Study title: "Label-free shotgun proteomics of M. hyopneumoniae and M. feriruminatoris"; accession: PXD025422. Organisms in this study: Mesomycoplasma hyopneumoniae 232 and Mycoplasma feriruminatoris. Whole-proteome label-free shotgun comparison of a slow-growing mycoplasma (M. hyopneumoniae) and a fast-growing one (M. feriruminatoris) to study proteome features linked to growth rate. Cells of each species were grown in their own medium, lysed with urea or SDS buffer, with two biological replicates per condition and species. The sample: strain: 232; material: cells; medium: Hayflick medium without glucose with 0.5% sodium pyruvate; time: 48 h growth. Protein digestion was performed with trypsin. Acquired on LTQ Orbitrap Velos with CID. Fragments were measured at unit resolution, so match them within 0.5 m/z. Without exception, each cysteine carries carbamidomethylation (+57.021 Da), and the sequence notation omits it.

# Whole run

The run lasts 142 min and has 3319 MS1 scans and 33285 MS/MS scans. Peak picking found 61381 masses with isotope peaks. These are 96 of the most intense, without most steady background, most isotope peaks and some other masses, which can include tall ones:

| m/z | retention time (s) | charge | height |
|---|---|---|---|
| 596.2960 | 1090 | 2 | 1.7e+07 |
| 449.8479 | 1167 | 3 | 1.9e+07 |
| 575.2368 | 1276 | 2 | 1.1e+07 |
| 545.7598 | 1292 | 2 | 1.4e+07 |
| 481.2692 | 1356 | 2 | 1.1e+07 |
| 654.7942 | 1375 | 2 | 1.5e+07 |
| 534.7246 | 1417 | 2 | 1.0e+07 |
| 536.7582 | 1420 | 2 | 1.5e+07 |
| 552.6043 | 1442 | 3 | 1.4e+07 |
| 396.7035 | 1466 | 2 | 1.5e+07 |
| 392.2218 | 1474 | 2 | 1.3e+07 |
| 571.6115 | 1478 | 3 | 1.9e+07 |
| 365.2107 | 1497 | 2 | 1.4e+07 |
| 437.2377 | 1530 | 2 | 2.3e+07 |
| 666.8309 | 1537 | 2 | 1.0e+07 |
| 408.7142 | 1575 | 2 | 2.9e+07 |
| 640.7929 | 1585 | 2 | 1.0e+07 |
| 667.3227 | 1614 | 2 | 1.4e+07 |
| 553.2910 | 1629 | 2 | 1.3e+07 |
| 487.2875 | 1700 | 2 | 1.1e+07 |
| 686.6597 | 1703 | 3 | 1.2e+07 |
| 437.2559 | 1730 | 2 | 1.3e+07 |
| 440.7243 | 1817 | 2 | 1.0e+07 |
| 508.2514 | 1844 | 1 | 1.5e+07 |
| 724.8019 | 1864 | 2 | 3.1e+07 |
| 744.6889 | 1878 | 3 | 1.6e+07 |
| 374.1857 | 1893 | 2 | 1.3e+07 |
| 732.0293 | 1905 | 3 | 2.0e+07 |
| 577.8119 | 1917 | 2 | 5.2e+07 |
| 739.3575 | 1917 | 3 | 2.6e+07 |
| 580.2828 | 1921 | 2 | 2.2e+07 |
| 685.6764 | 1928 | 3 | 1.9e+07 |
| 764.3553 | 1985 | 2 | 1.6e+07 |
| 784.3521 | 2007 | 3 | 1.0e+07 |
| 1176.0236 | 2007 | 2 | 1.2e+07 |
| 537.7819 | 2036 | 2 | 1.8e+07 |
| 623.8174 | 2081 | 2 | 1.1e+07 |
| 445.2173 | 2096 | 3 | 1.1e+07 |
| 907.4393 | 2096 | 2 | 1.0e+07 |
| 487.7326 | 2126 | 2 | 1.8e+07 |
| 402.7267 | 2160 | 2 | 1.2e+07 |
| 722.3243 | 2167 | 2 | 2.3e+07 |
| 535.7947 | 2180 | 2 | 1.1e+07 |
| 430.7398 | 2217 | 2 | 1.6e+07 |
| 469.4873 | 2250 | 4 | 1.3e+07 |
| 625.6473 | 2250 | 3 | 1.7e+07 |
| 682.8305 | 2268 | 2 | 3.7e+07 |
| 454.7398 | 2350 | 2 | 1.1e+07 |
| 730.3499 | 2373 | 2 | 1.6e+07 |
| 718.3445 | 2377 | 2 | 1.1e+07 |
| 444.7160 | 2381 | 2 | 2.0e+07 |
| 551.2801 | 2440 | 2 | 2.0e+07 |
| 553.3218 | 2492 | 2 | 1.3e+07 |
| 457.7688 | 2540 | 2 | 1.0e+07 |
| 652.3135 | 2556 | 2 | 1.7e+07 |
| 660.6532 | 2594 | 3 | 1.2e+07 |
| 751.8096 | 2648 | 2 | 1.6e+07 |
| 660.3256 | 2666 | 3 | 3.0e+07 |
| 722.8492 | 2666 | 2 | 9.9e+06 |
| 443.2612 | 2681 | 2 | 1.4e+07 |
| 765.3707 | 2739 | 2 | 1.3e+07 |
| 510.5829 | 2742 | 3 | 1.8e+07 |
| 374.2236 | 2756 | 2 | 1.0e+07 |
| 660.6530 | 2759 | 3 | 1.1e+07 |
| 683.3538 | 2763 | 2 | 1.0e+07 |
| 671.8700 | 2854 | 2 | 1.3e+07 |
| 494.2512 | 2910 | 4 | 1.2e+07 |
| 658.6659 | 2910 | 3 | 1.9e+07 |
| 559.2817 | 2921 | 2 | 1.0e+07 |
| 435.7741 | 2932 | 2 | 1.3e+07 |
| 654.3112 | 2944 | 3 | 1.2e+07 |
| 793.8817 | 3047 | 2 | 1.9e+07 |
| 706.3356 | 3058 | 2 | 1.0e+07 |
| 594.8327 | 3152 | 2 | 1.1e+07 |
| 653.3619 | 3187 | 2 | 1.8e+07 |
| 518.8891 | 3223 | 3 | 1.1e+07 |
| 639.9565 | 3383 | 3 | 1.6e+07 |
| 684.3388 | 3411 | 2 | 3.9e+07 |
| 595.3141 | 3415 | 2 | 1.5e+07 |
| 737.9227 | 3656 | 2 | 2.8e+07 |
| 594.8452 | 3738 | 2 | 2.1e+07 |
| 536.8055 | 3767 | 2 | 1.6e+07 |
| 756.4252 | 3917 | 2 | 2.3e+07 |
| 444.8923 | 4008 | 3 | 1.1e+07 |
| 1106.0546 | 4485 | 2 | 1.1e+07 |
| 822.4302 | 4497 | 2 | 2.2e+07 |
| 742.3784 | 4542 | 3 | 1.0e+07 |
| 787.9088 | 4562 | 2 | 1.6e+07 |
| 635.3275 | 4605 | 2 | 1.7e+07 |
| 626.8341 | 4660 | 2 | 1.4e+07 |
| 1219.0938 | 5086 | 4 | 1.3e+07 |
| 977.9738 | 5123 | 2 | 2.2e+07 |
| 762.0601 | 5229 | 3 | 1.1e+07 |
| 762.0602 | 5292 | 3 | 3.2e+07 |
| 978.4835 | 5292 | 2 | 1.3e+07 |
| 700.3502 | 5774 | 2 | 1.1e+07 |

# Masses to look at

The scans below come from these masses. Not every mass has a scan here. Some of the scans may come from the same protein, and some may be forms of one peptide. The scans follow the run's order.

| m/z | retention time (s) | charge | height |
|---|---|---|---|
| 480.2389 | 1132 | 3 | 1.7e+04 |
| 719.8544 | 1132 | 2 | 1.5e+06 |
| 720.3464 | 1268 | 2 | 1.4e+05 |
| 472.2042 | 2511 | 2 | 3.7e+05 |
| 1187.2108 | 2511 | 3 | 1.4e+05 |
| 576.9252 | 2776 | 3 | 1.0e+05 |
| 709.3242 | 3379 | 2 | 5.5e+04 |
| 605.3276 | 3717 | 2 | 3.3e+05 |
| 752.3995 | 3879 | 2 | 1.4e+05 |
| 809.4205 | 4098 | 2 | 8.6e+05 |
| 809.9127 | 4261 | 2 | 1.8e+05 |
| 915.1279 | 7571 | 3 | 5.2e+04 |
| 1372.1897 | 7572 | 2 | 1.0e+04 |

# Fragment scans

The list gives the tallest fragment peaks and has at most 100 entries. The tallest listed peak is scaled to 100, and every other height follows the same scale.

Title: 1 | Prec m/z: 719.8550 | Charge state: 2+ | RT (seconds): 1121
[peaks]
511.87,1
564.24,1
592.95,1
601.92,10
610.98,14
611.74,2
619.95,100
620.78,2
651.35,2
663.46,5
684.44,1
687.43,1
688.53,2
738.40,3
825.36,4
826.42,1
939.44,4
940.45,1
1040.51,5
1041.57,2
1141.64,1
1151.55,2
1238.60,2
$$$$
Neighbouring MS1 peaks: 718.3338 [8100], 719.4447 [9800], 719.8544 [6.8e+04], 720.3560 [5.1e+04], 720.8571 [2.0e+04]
Top hit: LSPTTNSSSTTSQK
Conf.: 0.99
Alternative assignments: none
Fragment matches: 610.98 = y12-H2O++; 619.95 = y12++; 651.35 = y6; 663.46 = y13++; 738.40 = y7; 825.36 = y8; 826.42 = y8 M+1; 939.44 = y9; 940.45 = y9 M+1; 1040.51 = y10; 1041.57 = y10 M+1

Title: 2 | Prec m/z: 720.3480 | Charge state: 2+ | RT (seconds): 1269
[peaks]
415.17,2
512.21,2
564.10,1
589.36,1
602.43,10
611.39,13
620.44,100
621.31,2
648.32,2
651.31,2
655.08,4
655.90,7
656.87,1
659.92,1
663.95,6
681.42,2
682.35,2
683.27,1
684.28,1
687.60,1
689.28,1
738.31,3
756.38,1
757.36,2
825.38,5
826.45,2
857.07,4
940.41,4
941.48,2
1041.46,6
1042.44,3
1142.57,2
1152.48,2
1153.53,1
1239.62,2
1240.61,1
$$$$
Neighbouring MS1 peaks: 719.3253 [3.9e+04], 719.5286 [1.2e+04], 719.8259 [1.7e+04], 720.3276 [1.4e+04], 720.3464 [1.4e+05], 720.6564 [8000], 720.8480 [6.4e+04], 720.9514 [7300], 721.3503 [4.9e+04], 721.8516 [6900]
Against scan 1, this peptide measures about 0.99 Da heavier. The peaks in common include scan 1's y6, y7, y8, y12++ and y13++.
Top hit: LSPTTN[Deamidated]SSSTTSQK
Conf.: 0.95
Alternative assignments: none
Fragment matches: 512.21 = y10-H2O++; 611.39 = y12-H2O++; 620.44 = y12++; 651.31 = y6; 663.95 = y13++; 738.31 = y7; 825.38 = y8; 826.45 = y8 M+1; 940.41 = y9; 941.48 = y9 M+1; 1041.46 = y10; 1042.44 = y10 M+1

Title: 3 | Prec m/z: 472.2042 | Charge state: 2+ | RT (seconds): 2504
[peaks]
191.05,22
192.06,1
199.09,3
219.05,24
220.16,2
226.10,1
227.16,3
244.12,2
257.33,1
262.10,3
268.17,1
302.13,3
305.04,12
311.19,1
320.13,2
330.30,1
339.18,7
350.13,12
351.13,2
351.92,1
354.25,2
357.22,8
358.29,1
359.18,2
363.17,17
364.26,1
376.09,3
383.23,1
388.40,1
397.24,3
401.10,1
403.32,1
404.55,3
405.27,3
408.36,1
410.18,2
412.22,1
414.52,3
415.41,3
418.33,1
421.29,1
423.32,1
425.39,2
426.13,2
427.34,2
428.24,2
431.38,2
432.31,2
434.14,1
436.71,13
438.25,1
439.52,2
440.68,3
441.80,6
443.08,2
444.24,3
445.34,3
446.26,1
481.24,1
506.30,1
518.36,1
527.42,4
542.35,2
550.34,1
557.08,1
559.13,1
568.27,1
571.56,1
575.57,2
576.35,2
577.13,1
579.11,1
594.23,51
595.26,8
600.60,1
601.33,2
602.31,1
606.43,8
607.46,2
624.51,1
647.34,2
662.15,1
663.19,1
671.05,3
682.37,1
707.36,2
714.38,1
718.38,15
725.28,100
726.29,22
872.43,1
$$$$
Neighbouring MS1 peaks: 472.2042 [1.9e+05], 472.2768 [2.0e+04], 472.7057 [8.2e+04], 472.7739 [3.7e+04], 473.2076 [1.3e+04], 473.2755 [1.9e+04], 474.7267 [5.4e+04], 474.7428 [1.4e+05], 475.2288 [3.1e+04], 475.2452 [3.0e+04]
Top hit: AFMMSNDK
Conf.: 0.99
Alternative assignments: none
Fragment matches: 191.05 = a2; 219.05 = b2; 244.12 = y2-H2O; 262.10 = y2; 350.13 = b3; 351.13 = b3 M+1; 359.18 = y3-NH3; 363.17 = y6++; 376.09 = y3; 436.71 = y7++; 576.35 = y5-H2O; 594.23 = y5; 595.26 = y5 M+1; 725.28 = y6; 726.29 = y6 M+1

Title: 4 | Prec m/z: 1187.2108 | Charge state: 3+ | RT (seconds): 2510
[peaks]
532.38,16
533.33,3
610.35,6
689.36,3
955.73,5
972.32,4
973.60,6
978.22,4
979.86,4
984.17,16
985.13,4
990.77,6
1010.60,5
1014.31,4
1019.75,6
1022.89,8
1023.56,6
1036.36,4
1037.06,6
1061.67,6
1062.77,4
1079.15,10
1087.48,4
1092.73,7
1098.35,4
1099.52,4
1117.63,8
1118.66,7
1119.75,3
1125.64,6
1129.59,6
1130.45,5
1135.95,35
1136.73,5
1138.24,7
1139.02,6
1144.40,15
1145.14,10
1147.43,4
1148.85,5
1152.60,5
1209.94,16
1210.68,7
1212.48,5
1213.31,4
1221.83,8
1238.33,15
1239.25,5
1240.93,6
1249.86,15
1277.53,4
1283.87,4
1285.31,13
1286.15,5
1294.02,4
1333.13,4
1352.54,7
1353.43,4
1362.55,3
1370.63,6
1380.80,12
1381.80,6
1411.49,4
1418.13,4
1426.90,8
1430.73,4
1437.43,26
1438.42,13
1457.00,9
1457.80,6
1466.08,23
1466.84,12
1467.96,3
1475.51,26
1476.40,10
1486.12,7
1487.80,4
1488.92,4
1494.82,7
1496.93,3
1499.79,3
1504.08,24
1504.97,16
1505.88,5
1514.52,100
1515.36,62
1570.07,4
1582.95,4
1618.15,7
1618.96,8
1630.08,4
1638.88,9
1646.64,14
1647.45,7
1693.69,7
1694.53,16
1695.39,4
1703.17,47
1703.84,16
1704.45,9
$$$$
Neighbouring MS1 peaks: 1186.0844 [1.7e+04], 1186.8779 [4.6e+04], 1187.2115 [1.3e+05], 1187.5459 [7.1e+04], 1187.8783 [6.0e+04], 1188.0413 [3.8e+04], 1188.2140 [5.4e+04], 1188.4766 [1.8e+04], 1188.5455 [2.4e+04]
Top hit: no peptide assigned

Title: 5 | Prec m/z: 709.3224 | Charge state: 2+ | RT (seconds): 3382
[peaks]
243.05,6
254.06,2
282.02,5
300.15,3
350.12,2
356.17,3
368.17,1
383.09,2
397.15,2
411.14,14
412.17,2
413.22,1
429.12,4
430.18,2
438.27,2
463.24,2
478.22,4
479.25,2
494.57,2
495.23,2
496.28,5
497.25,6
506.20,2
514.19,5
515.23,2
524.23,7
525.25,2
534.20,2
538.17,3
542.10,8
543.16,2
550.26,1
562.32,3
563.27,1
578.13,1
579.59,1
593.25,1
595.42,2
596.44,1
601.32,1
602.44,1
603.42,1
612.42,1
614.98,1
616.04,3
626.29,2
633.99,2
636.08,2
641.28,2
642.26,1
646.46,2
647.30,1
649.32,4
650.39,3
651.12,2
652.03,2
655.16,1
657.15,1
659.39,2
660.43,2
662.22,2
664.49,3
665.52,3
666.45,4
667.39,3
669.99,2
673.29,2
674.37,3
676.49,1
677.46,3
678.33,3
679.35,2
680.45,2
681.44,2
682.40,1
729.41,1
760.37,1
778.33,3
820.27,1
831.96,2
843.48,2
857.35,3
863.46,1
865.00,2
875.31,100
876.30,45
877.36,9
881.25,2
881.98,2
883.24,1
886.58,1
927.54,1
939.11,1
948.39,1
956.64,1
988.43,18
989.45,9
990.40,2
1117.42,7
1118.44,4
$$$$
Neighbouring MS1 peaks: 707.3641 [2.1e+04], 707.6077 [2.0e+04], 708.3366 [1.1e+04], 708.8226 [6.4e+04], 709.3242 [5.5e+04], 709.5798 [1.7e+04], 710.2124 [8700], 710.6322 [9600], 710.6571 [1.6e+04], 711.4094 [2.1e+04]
Top hit: unidentified

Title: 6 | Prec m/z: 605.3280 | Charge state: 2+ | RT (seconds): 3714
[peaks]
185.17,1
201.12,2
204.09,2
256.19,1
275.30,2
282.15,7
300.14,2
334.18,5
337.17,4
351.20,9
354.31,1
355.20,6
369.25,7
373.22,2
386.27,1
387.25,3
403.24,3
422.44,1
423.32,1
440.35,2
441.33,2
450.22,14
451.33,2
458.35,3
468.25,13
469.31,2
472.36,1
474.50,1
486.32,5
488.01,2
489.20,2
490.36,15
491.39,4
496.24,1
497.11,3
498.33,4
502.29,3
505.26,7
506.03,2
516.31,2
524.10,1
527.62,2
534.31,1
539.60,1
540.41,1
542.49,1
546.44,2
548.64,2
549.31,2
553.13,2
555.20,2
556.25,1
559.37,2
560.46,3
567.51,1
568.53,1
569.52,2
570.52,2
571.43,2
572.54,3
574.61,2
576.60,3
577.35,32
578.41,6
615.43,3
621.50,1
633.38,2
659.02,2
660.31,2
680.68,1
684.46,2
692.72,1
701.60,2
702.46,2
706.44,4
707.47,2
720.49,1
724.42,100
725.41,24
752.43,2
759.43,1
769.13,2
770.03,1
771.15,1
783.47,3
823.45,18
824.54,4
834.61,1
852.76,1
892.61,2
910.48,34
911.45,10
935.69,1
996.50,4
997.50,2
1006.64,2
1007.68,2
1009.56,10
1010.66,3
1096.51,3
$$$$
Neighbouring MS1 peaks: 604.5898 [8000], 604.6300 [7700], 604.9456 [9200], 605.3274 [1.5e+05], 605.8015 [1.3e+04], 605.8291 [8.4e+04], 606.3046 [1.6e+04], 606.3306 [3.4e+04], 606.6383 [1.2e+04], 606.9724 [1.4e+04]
Top hit: LSVSVFSSQAGK
Conf.: 0.99
Alternative assignments: none
Fragment matches: 201.12 = b2; 275.30 = y3; 282.15 = b3-H2O; 300.14 = b3; 369.25 = b4-H2O; 387.25 = b4; 403.24 = y4; 458.35 = a5; 468.25 = b5-H2O; 486.32 = b5; 490.36 = y5; 491.39 = y5 M+1; 505.26 = y10++; 577.35 = y6; 578.41 = y6 M+1; 615.43 = b6-H2O; 706.44 = y7-H2O; 707.47 = y7-H2O M+1; 724.42 = y7; 725.41 = y7 M+1; 823.45 = y8; 824.54 = y8 M+1; 910.48 = y9; 911.45 = y9 M+1; 1006.64 = b10; 1007.68 = b10 M+1; 1009.56 = y10; 1010.66 = y10 M+1; 1096.51 = y11

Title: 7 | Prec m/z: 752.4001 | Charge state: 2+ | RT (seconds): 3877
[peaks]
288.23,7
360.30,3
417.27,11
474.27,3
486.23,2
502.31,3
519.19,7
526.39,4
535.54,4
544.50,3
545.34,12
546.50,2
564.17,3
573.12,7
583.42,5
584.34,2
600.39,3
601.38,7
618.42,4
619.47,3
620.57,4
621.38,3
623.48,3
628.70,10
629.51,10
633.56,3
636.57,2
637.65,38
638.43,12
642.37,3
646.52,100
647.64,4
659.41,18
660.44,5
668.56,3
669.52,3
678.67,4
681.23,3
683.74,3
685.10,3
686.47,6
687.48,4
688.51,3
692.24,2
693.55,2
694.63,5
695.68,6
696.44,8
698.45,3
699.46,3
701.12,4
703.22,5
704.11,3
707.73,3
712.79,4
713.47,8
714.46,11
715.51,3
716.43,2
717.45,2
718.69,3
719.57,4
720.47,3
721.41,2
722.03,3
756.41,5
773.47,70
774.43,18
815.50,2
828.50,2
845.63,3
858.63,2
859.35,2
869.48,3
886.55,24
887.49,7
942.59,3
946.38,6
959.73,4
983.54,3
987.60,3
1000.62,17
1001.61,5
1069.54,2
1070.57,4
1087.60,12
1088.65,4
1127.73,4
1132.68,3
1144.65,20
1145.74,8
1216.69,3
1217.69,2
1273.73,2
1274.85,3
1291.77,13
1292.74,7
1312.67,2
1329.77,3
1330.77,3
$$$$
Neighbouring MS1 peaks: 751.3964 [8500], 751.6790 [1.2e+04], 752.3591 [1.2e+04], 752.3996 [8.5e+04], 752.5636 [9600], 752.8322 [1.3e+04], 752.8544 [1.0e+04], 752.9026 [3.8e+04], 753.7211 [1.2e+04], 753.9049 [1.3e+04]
Top hit: LVFGSNINNQEIR
Conf.: 0.99
Alternative assignments: none
Fragment matches: 288.23 = y2; 360.30 = b3; 417.27 = y3 or b4; 486.23 = b5-H2O; 545.34 = y4; 546.50 = y4 M+1; 600.39 = b6-H2O; 601.38 = b6-NH3; 618.42 = b6; 637.65 = y11-H2O++; 642.37 = y5-NH3; 646.52 = y11++; 659.41 = y5; 660.44 = y5 M+1; 713.47 = b7-H2O; 714.46 = b7-NH3; 715.51 = b7-NH3 M+1; 756.41 = y6-NH3; 773.47 = y6; 774.43 = y6 M+1; 828.50 = b8-NH3; 845.63 = b8; 869.48 = y7-NH3; 886.55 = y7; 887.49 = y7 M+1; 942.59 = b9-NH3; 983.54 = y8-NH3; 1000.62 = y8; 1001.61 = y8 M+1; 1087.60 = y9 or b10; 1144.65 = y10; 1145.74 = y10 M+1; 1216.69 = b11; 1217.69 = b11 M+1; 1273.73 = y11-H2O; 1291.77 = y11; 1292.74 = y11 M+1; 1312.67 = b12-NH3; 1329.77 = b12; 1330.77 = b12 M+1

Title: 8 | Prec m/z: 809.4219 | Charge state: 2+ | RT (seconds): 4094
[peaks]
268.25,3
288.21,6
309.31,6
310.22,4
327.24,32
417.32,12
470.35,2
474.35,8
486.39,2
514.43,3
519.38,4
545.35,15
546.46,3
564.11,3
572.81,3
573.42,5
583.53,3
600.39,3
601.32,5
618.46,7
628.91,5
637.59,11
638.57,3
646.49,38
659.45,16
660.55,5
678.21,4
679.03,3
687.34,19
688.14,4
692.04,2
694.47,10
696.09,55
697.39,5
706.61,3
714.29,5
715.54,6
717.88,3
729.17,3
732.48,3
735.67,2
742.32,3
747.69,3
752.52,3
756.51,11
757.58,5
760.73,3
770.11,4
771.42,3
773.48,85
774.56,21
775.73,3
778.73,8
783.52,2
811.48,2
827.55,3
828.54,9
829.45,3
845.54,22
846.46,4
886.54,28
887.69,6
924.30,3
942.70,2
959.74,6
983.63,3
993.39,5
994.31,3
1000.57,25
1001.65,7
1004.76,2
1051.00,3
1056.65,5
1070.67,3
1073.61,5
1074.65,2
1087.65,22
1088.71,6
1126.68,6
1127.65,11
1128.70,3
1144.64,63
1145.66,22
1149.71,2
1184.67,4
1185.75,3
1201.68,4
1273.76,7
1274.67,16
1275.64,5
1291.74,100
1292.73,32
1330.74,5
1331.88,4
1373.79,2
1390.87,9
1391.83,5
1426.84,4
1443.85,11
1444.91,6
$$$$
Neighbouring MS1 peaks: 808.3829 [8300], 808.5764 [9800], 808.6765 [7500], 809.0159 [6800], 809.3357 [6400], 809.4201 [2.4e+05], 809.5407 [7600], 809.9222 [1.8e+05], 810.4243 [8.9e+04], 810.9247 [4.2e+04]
Against scan 7, the neutral mass is about 114.04 Da heavier. The peaks in common include scan 7's y4, y5, y6, y7, y8, y10, y11 and y11++. Shifted by that mass: that scan's b3 to 474.35 (b4 here), b6 to 732.48 (b7 here), b11 to 1330.74 (b12 here), b12 to 1443.85 (b13 here).
Top hit: NLVFGSNINNQEIR
Conf.: 0.99
Alternative assignments: none
Fragment matches: 288.21 = y2; 309.31 = b3-H2O; 327.24 = b3; 417.32 = y3; 474.35 = b4; 514.43 = b5-NH3; 545.35 = y4; 546.46 = y4 M+1; 600.39 = b6-H2O; 601.32 = b6-NH3; 618.46 = b6; 637.59 = y11-H2O++; 646.49 = y11++; 659.45 = y5; 660.55 = y5 M+1; 696.09 = y12++; 732.48 = b7; 752.52 = y13++; 756.51 = y6-NH3; 757.58 = y6-NH3 M+1; 773.48 = y6; 774.56 = y6 M+1; 827.55 = b8-H2O; 828.54 = b8-NH3; 829.45 = b8-NH3 M+1; 845.54 = b8; 846.46 = b8 M+1; 886.54 = y7; 887.69 = y7 M+1; 983.63 = y8-NH3; 1000.57 = y8; 1001.65 = y8 M+1; 1056.65 = b10-NH3; 1070.67 = y9-NH3; 1073.61 = b10; 1074.65 = b10 M+1; 1087.65 = y9; 1088.71 = y9 M+1; 1126.68 = y10-H2O; 1127.65 = y10-NH3; 1128.70 = y10-NH3 M+1; 1144.64 = y10; 1145.66 = y10 M+1; 1184.67 = b11-NH3; 1185.75 = b11-NH3 M+1; 1201.68 = b11; 1273.76 = y11-H2O; 1274.67 = y11-NH3; 1275.64 = y11-NH3 M+1; 1291.74 = y11; 1292.73 = y11 M+1; 1330.74 = b12; 1331.88 = b12 M+1; 1373.79 = y12-NH3; 1390.87 = y12; 1391.83 = y12 M+1; 1426.84 = b13-NH3; 1443.85 = b13; 1444.91 = b13 M+1

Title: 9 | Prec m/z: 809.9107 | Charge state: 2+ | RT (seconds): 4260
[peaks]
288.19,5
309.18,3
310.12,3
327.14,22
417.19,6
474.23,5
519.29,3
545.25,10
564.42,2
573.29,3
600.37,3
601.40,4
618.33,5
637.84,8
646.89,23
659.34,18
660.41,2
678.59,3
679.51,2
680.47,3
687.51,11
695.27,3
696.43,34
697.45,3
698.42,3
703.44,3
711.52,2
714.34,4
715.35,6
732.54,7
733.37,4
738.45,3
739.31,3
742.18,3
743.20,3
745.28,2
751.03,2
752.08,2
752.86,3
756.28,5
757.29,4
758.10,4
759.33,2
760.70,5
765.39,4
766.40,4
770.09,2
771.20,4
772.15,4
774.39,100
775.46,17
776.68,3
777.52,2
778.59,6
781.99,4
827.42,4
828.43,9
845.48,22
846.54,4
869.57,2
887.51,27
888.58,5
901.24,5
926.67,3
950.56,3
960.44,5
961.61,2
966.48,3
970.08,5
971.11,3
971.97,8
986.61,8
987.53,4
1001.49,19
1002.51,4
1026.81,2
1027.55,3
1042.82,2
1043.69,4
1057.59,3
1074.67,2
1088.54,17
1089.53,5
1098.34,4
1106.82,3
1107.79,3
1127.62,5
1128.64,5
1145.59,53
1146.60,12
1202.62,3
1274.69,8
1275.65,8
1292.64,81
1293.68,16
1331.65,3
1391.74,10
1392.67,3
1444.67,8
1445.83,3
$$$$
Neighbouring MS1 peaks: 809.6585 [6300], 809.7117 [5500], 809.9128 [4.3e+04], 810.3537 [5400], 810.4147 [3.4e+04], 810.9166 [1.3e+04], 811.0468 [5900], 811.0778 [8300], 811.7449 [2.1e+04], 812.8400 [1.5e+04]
Against scan 8, the neutral mass is about 0.98 Da heavier. Shared peaks include that scan's b6, b8, y2, y3, y4, y5, y11++ and y12++.
Top hit: NLVFGSNIN[Deamidated]NQEIR
Conf.: 0.90
Alternative assignments: NLVFGSNINN[Deamidated]QEIR (0.05)
Fragment matches, taking the likeliest candidate: 288.19 = y2; 309.18 = b3-H2O; 310.12 = b3-NH3; 327.14 = b3; 417.19 = y3; 474.23 = b4; 545.25 = y4; 600.37 = b6-H2O; 601.40 = b6-NH3; 618.33 = b6; 637.84 = y11-H2O++; 646.89 = y11++; 659.34 = y5; 660.41 = y5 M+1; 687.51 = y12-H2O++; 696.43 = y12++; 714.34 = b7-H2O; 715.35 = b7-NH3; 774.39 = y6; 775.46 = y6 M+1; 827.42 = b8-H2O; 828.43 = b8-NH3; 845.48 = b8; 846.54 = b8 M+1; 887.51 = y7; 888.58 = y7 M+1; 960.44 = b9; 961.61 = b9 M+1; 1001.49 = y8; 1002.51 = y8 M+1; 1057.59 = b10-NH3; 1074.67 = b10; 1088.54 = y9; 1089.53 = y9 M+1; 1127.62 = y10-H2O; 1145.59 = y10; 1146.60 = y10 M+1; 1202.62 = b11; 1274.69 = y11-H2O; 1275.65 = y11-NH3; 1292.64 = y11; 1293.68 = y11 M+1; 1331.65 = b12; 1391.74 = y12; 1392.67 = y12 M+1; 1444.67 = b13; 1445.83 = b13 M+1

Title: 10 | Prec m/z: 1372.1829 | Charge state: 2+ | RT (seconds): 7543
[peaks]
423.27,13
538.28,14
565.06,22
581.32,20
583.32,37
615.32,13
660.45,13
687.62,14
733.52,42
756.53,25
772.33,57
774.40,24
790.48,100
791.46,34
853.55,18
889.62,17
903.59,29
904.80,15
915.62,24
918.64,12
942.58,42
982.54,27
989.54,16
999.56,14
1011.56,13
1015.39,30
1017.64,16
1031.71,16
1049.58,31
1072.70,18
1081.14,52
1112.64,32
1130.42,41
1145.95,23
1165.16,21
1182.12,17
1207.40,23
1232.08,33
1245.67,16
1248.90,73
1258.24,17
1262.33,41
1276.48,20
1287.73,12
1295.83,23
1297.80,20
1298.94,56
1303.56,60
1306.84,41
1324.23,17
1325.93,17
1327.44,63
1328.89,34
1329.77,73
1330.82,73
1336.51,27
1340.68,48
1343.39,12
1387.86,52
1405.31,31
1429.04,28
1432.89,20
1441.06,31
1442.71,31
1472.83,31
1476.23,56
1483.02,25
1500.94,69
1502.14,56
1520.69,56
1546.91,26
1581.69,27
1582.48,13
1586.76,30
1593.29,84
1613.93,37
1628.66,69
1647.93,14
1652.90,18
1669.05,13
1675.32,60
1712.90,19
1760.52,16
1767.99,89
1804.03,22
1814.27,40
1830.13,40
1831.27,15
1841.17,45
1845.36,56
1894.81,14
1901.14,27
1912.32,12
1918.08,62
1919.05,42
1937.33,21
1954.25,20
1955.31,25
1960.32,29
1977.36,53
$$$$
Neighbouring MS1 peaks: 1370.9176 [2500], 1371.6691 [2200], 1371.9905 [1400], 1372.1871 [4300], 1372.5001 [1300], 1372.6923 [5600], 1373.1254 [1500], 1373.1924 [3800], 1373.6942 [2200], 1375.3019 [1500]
Top hit: EGVSPIPSFTDILNELQIGATDSDPK
Conf.: 0.90
Alternative assignments: none
Fragment matches: 583.32 = b6; 733.52 = y7; 790.48 = y8; 791.46 = y8 M+1; 903.59 = y9; 915.62 = y17++; 1031.71 = y10; 1081.14 = y20++; 1112.64 = b11-H2O; 1387.86 = y13; 1500.94 = y14; 1502.14 = y14 M+1; 1613.93 = y15; 1712.90 = b16; 1830.13 = y17; 1831.27 = y17 M+1; 1841.17 = b17; 1954.25 = b18; 1955.31 = b18 M+1

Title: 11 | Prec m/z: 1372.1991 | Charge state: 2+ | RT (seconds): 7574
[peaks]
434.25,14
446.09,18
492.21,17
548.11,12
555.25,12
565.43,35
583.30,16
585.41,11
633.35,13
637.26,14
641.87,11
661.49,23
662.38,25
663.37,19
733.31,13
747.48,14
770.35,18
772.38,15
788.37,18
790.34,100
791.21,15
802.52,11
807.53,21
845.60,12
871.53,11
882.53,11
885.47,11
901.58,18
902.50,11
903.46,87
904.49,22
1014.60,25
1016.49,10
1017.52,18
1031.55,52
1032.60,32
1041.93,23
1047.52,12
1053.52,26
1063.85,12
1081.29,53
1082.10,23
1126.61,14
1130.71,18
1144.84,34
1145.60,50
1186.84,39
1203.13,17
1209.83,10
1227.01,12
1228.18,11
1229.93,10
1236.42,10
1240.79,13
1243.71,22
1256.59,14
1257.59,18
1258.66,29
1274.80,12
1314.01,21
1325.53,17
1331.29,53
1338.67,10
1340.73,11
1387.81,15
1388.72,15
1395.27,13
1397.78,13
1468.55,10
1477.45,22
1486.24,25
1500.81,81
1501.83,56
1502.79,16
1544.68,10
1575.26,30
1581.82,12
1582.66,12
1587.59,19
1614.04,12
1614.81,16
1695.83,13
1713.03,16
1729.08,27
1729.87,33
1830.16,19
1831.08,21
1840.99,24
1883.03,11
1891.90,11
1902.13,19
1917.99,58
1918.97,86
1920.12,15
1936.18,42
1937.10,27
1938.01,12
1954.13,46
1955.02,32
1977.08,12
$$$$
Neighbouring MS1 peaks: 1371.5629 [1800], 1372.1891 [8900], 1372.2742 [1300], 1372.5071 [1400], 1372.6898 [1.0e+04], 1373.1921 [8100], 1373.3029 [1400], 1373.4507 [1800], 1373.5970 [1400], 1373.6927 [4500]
The same precursor as scan 10. Shared peaks include scan 10's y7, y8, y9, y10, y13, y14, y15 and y20++.
Top hit: EGVSPIPSFTDILNELQIGATDSDPK
Conf.: 0.90
Alternative assignments: none
Fragment matches: 565.43 = b6-H2O; 583.30 = b6; 662.38 = y6 or b7-H2O; 733.31 = y7; 772.38 = y8-H2O; 790.34 = y8; 791.21 = y8 M+1; 807.53 = y15++; 885.47 = y9-H2O; 903.46 = y9; 904.49 = y9 M+1; 1031.55 = y10; 1032.60 = y10 M+1; 1081.29 = y20++; 1126.61 = y11-H2O; 1130.71 = b11; 1144.84 = y11; 1229.93 = y23++; 1243.71 = b12; 1338.67 = b13-H2O; 1387.81 = y13; 1388.72 = y13 M+1; 1500.81 = y14; 1501.83 = y14 M+1; 1581.82 = b15-H2O; 1582.66 = b15-H2O M+1; 1614.04 = y15; 1695.83 = b16-NH3; 1713.03 = b16; 1840.99 = b17; 1954.13 = b18; 1955.02 = b18 M+1; 1977.08 = y18

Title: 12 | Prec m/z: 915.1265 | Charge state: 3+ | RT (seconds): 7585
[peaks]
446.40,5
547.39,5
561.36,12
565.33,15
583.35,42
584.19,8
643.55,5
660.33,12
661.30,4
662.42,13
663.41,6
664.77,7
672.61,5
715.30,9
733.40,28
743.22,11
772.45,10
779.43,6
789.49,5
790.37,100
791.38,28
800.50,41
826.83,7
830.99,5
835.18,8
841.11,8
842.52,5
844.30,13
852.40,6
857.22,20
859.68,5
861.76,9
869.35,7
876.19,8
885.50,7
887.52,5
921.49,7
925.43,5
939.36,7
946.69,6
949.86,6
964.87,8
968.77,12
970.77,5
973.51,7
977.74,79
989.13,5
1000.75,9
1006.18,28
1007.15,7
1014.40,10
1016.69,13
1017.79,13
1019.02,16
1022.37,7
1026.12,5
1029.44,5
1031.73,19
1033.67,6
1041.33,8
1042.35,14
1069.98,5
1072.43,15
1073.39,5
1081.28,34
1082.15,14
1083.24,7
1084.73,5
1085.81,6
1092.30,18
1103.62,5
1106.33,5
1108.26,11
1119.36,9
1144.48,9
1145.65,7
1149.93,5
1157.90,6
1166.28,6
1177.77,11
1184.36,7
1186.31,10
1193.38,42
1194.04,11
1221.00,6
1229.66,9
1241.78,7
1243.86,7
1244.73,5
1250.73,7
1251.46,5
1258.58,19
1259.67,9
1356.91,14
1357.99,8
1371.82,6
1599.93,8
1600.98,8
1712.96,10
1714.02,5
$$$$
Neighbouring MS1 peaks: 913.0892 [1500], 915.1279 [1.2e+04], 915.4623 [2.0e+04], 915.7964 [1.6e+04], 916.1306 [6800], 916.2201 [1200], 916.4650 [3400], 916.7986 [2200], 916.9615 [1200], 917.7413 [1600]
The same neutral mass as scan 10, at another charge. Shared peaks include that scan's b6, b16, y7, y8, y10 and y20++.
Top hit: EGVSPIPSFTDILNELQIGATDSDPK
Conf.: 0.98
Alternative assignments: none
Fragment matches: 446.40 = y4; 561.36 = y5; 565.33 = b6-H2O; 583.35 = b6; 584.19 = b6 M+1; 662.42 = y6; 663.41 = y6 M+1; 733.40 = y7; 772.45 = y8-H2O; 790.37 = y8; 791.38 = y8 M+1; 800.50 = b15++; 857.22 = b16++; 885.50 = y9-H2O; 968.77 = b18-H2O++; 977.74 = b18++; 989.13 = y18++; 1006.18 = b19++; 1031.73 = y10; 1081.28 = y20++; 1092.30 = b21++; 1144.48 = y11; 1145.65 = y11 M+1; 1186.31 = y22++; 1193.38 = b23++; 1229.66 = y23++; 1243.86 = b12; 1244.73 = b12 M+1; 1250.73 = b24++; 1356.91 = b13; 1357.99 = b13 M+1; 1599.93 = b15; 1600.98 = b15 M+1; 1712.96 = b16; 1714.02 = b16 M+1

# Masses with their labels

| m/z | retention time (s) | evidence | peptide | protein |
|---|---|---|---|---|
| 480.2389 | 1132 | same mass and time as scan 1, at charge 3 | LSPTTNSSSTTSQK | Uncharacterized protein (A0A223M9X2) |
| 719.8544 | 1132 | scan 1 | LSPTTNSSSTTSQK | Uncharacterized protein (A0A223M9X2) |
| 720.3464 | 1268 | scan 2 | LSPTTN[Deamidated]SSSTTSQK | Uncharacterized protein (A0A223M9X2) |
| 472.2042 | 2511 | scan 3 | AFMMSNDK | Uncharacterized protein (A0A223M9X2) |
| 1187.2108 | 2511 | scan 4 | unknown | - |
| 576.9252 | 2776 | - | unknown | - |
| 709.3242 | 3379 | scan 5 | unknown | - |
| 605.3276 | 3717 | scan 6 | LSVSVFSSQAGK | Uncharacterized protein (A0A223M9X2) |
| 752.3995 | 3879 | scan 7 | LVFGSNINNQEIR | Uncharacterized protein (A0A223M9X2) |
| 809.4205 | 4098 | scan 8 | NLVFGSNINNQEIR | Uncharacterized protein (A0A223M9X2) |
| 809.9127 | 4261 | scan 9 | NLVFGSNIN[Deamidated]NQEIR (site uncertain) | Uncharacterized protein (A0A223M9X2) |
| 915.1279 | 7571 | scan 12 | EGVSPIPSFTDILNELQIGATDSDPK | Uncharacterized protein (A0A223M9X2) |
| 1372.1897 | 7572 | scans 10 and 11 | EGVSPIPSFTDILNELQIGATDSDPK | Uncharacterized protein (A0A223M9X2) |

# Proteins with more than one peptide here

- Scans 1, 2, 3, 6, 7, 8, 9, 10, 11 and 12: 6 peptides of Uncharacterized protein (CIB43_00355, A0A223M9X2, Mesomycoplasma hyopneumoniae). These scans cover residues 725-738, 866-877, 901-926 and 936-957 of its 969 residues.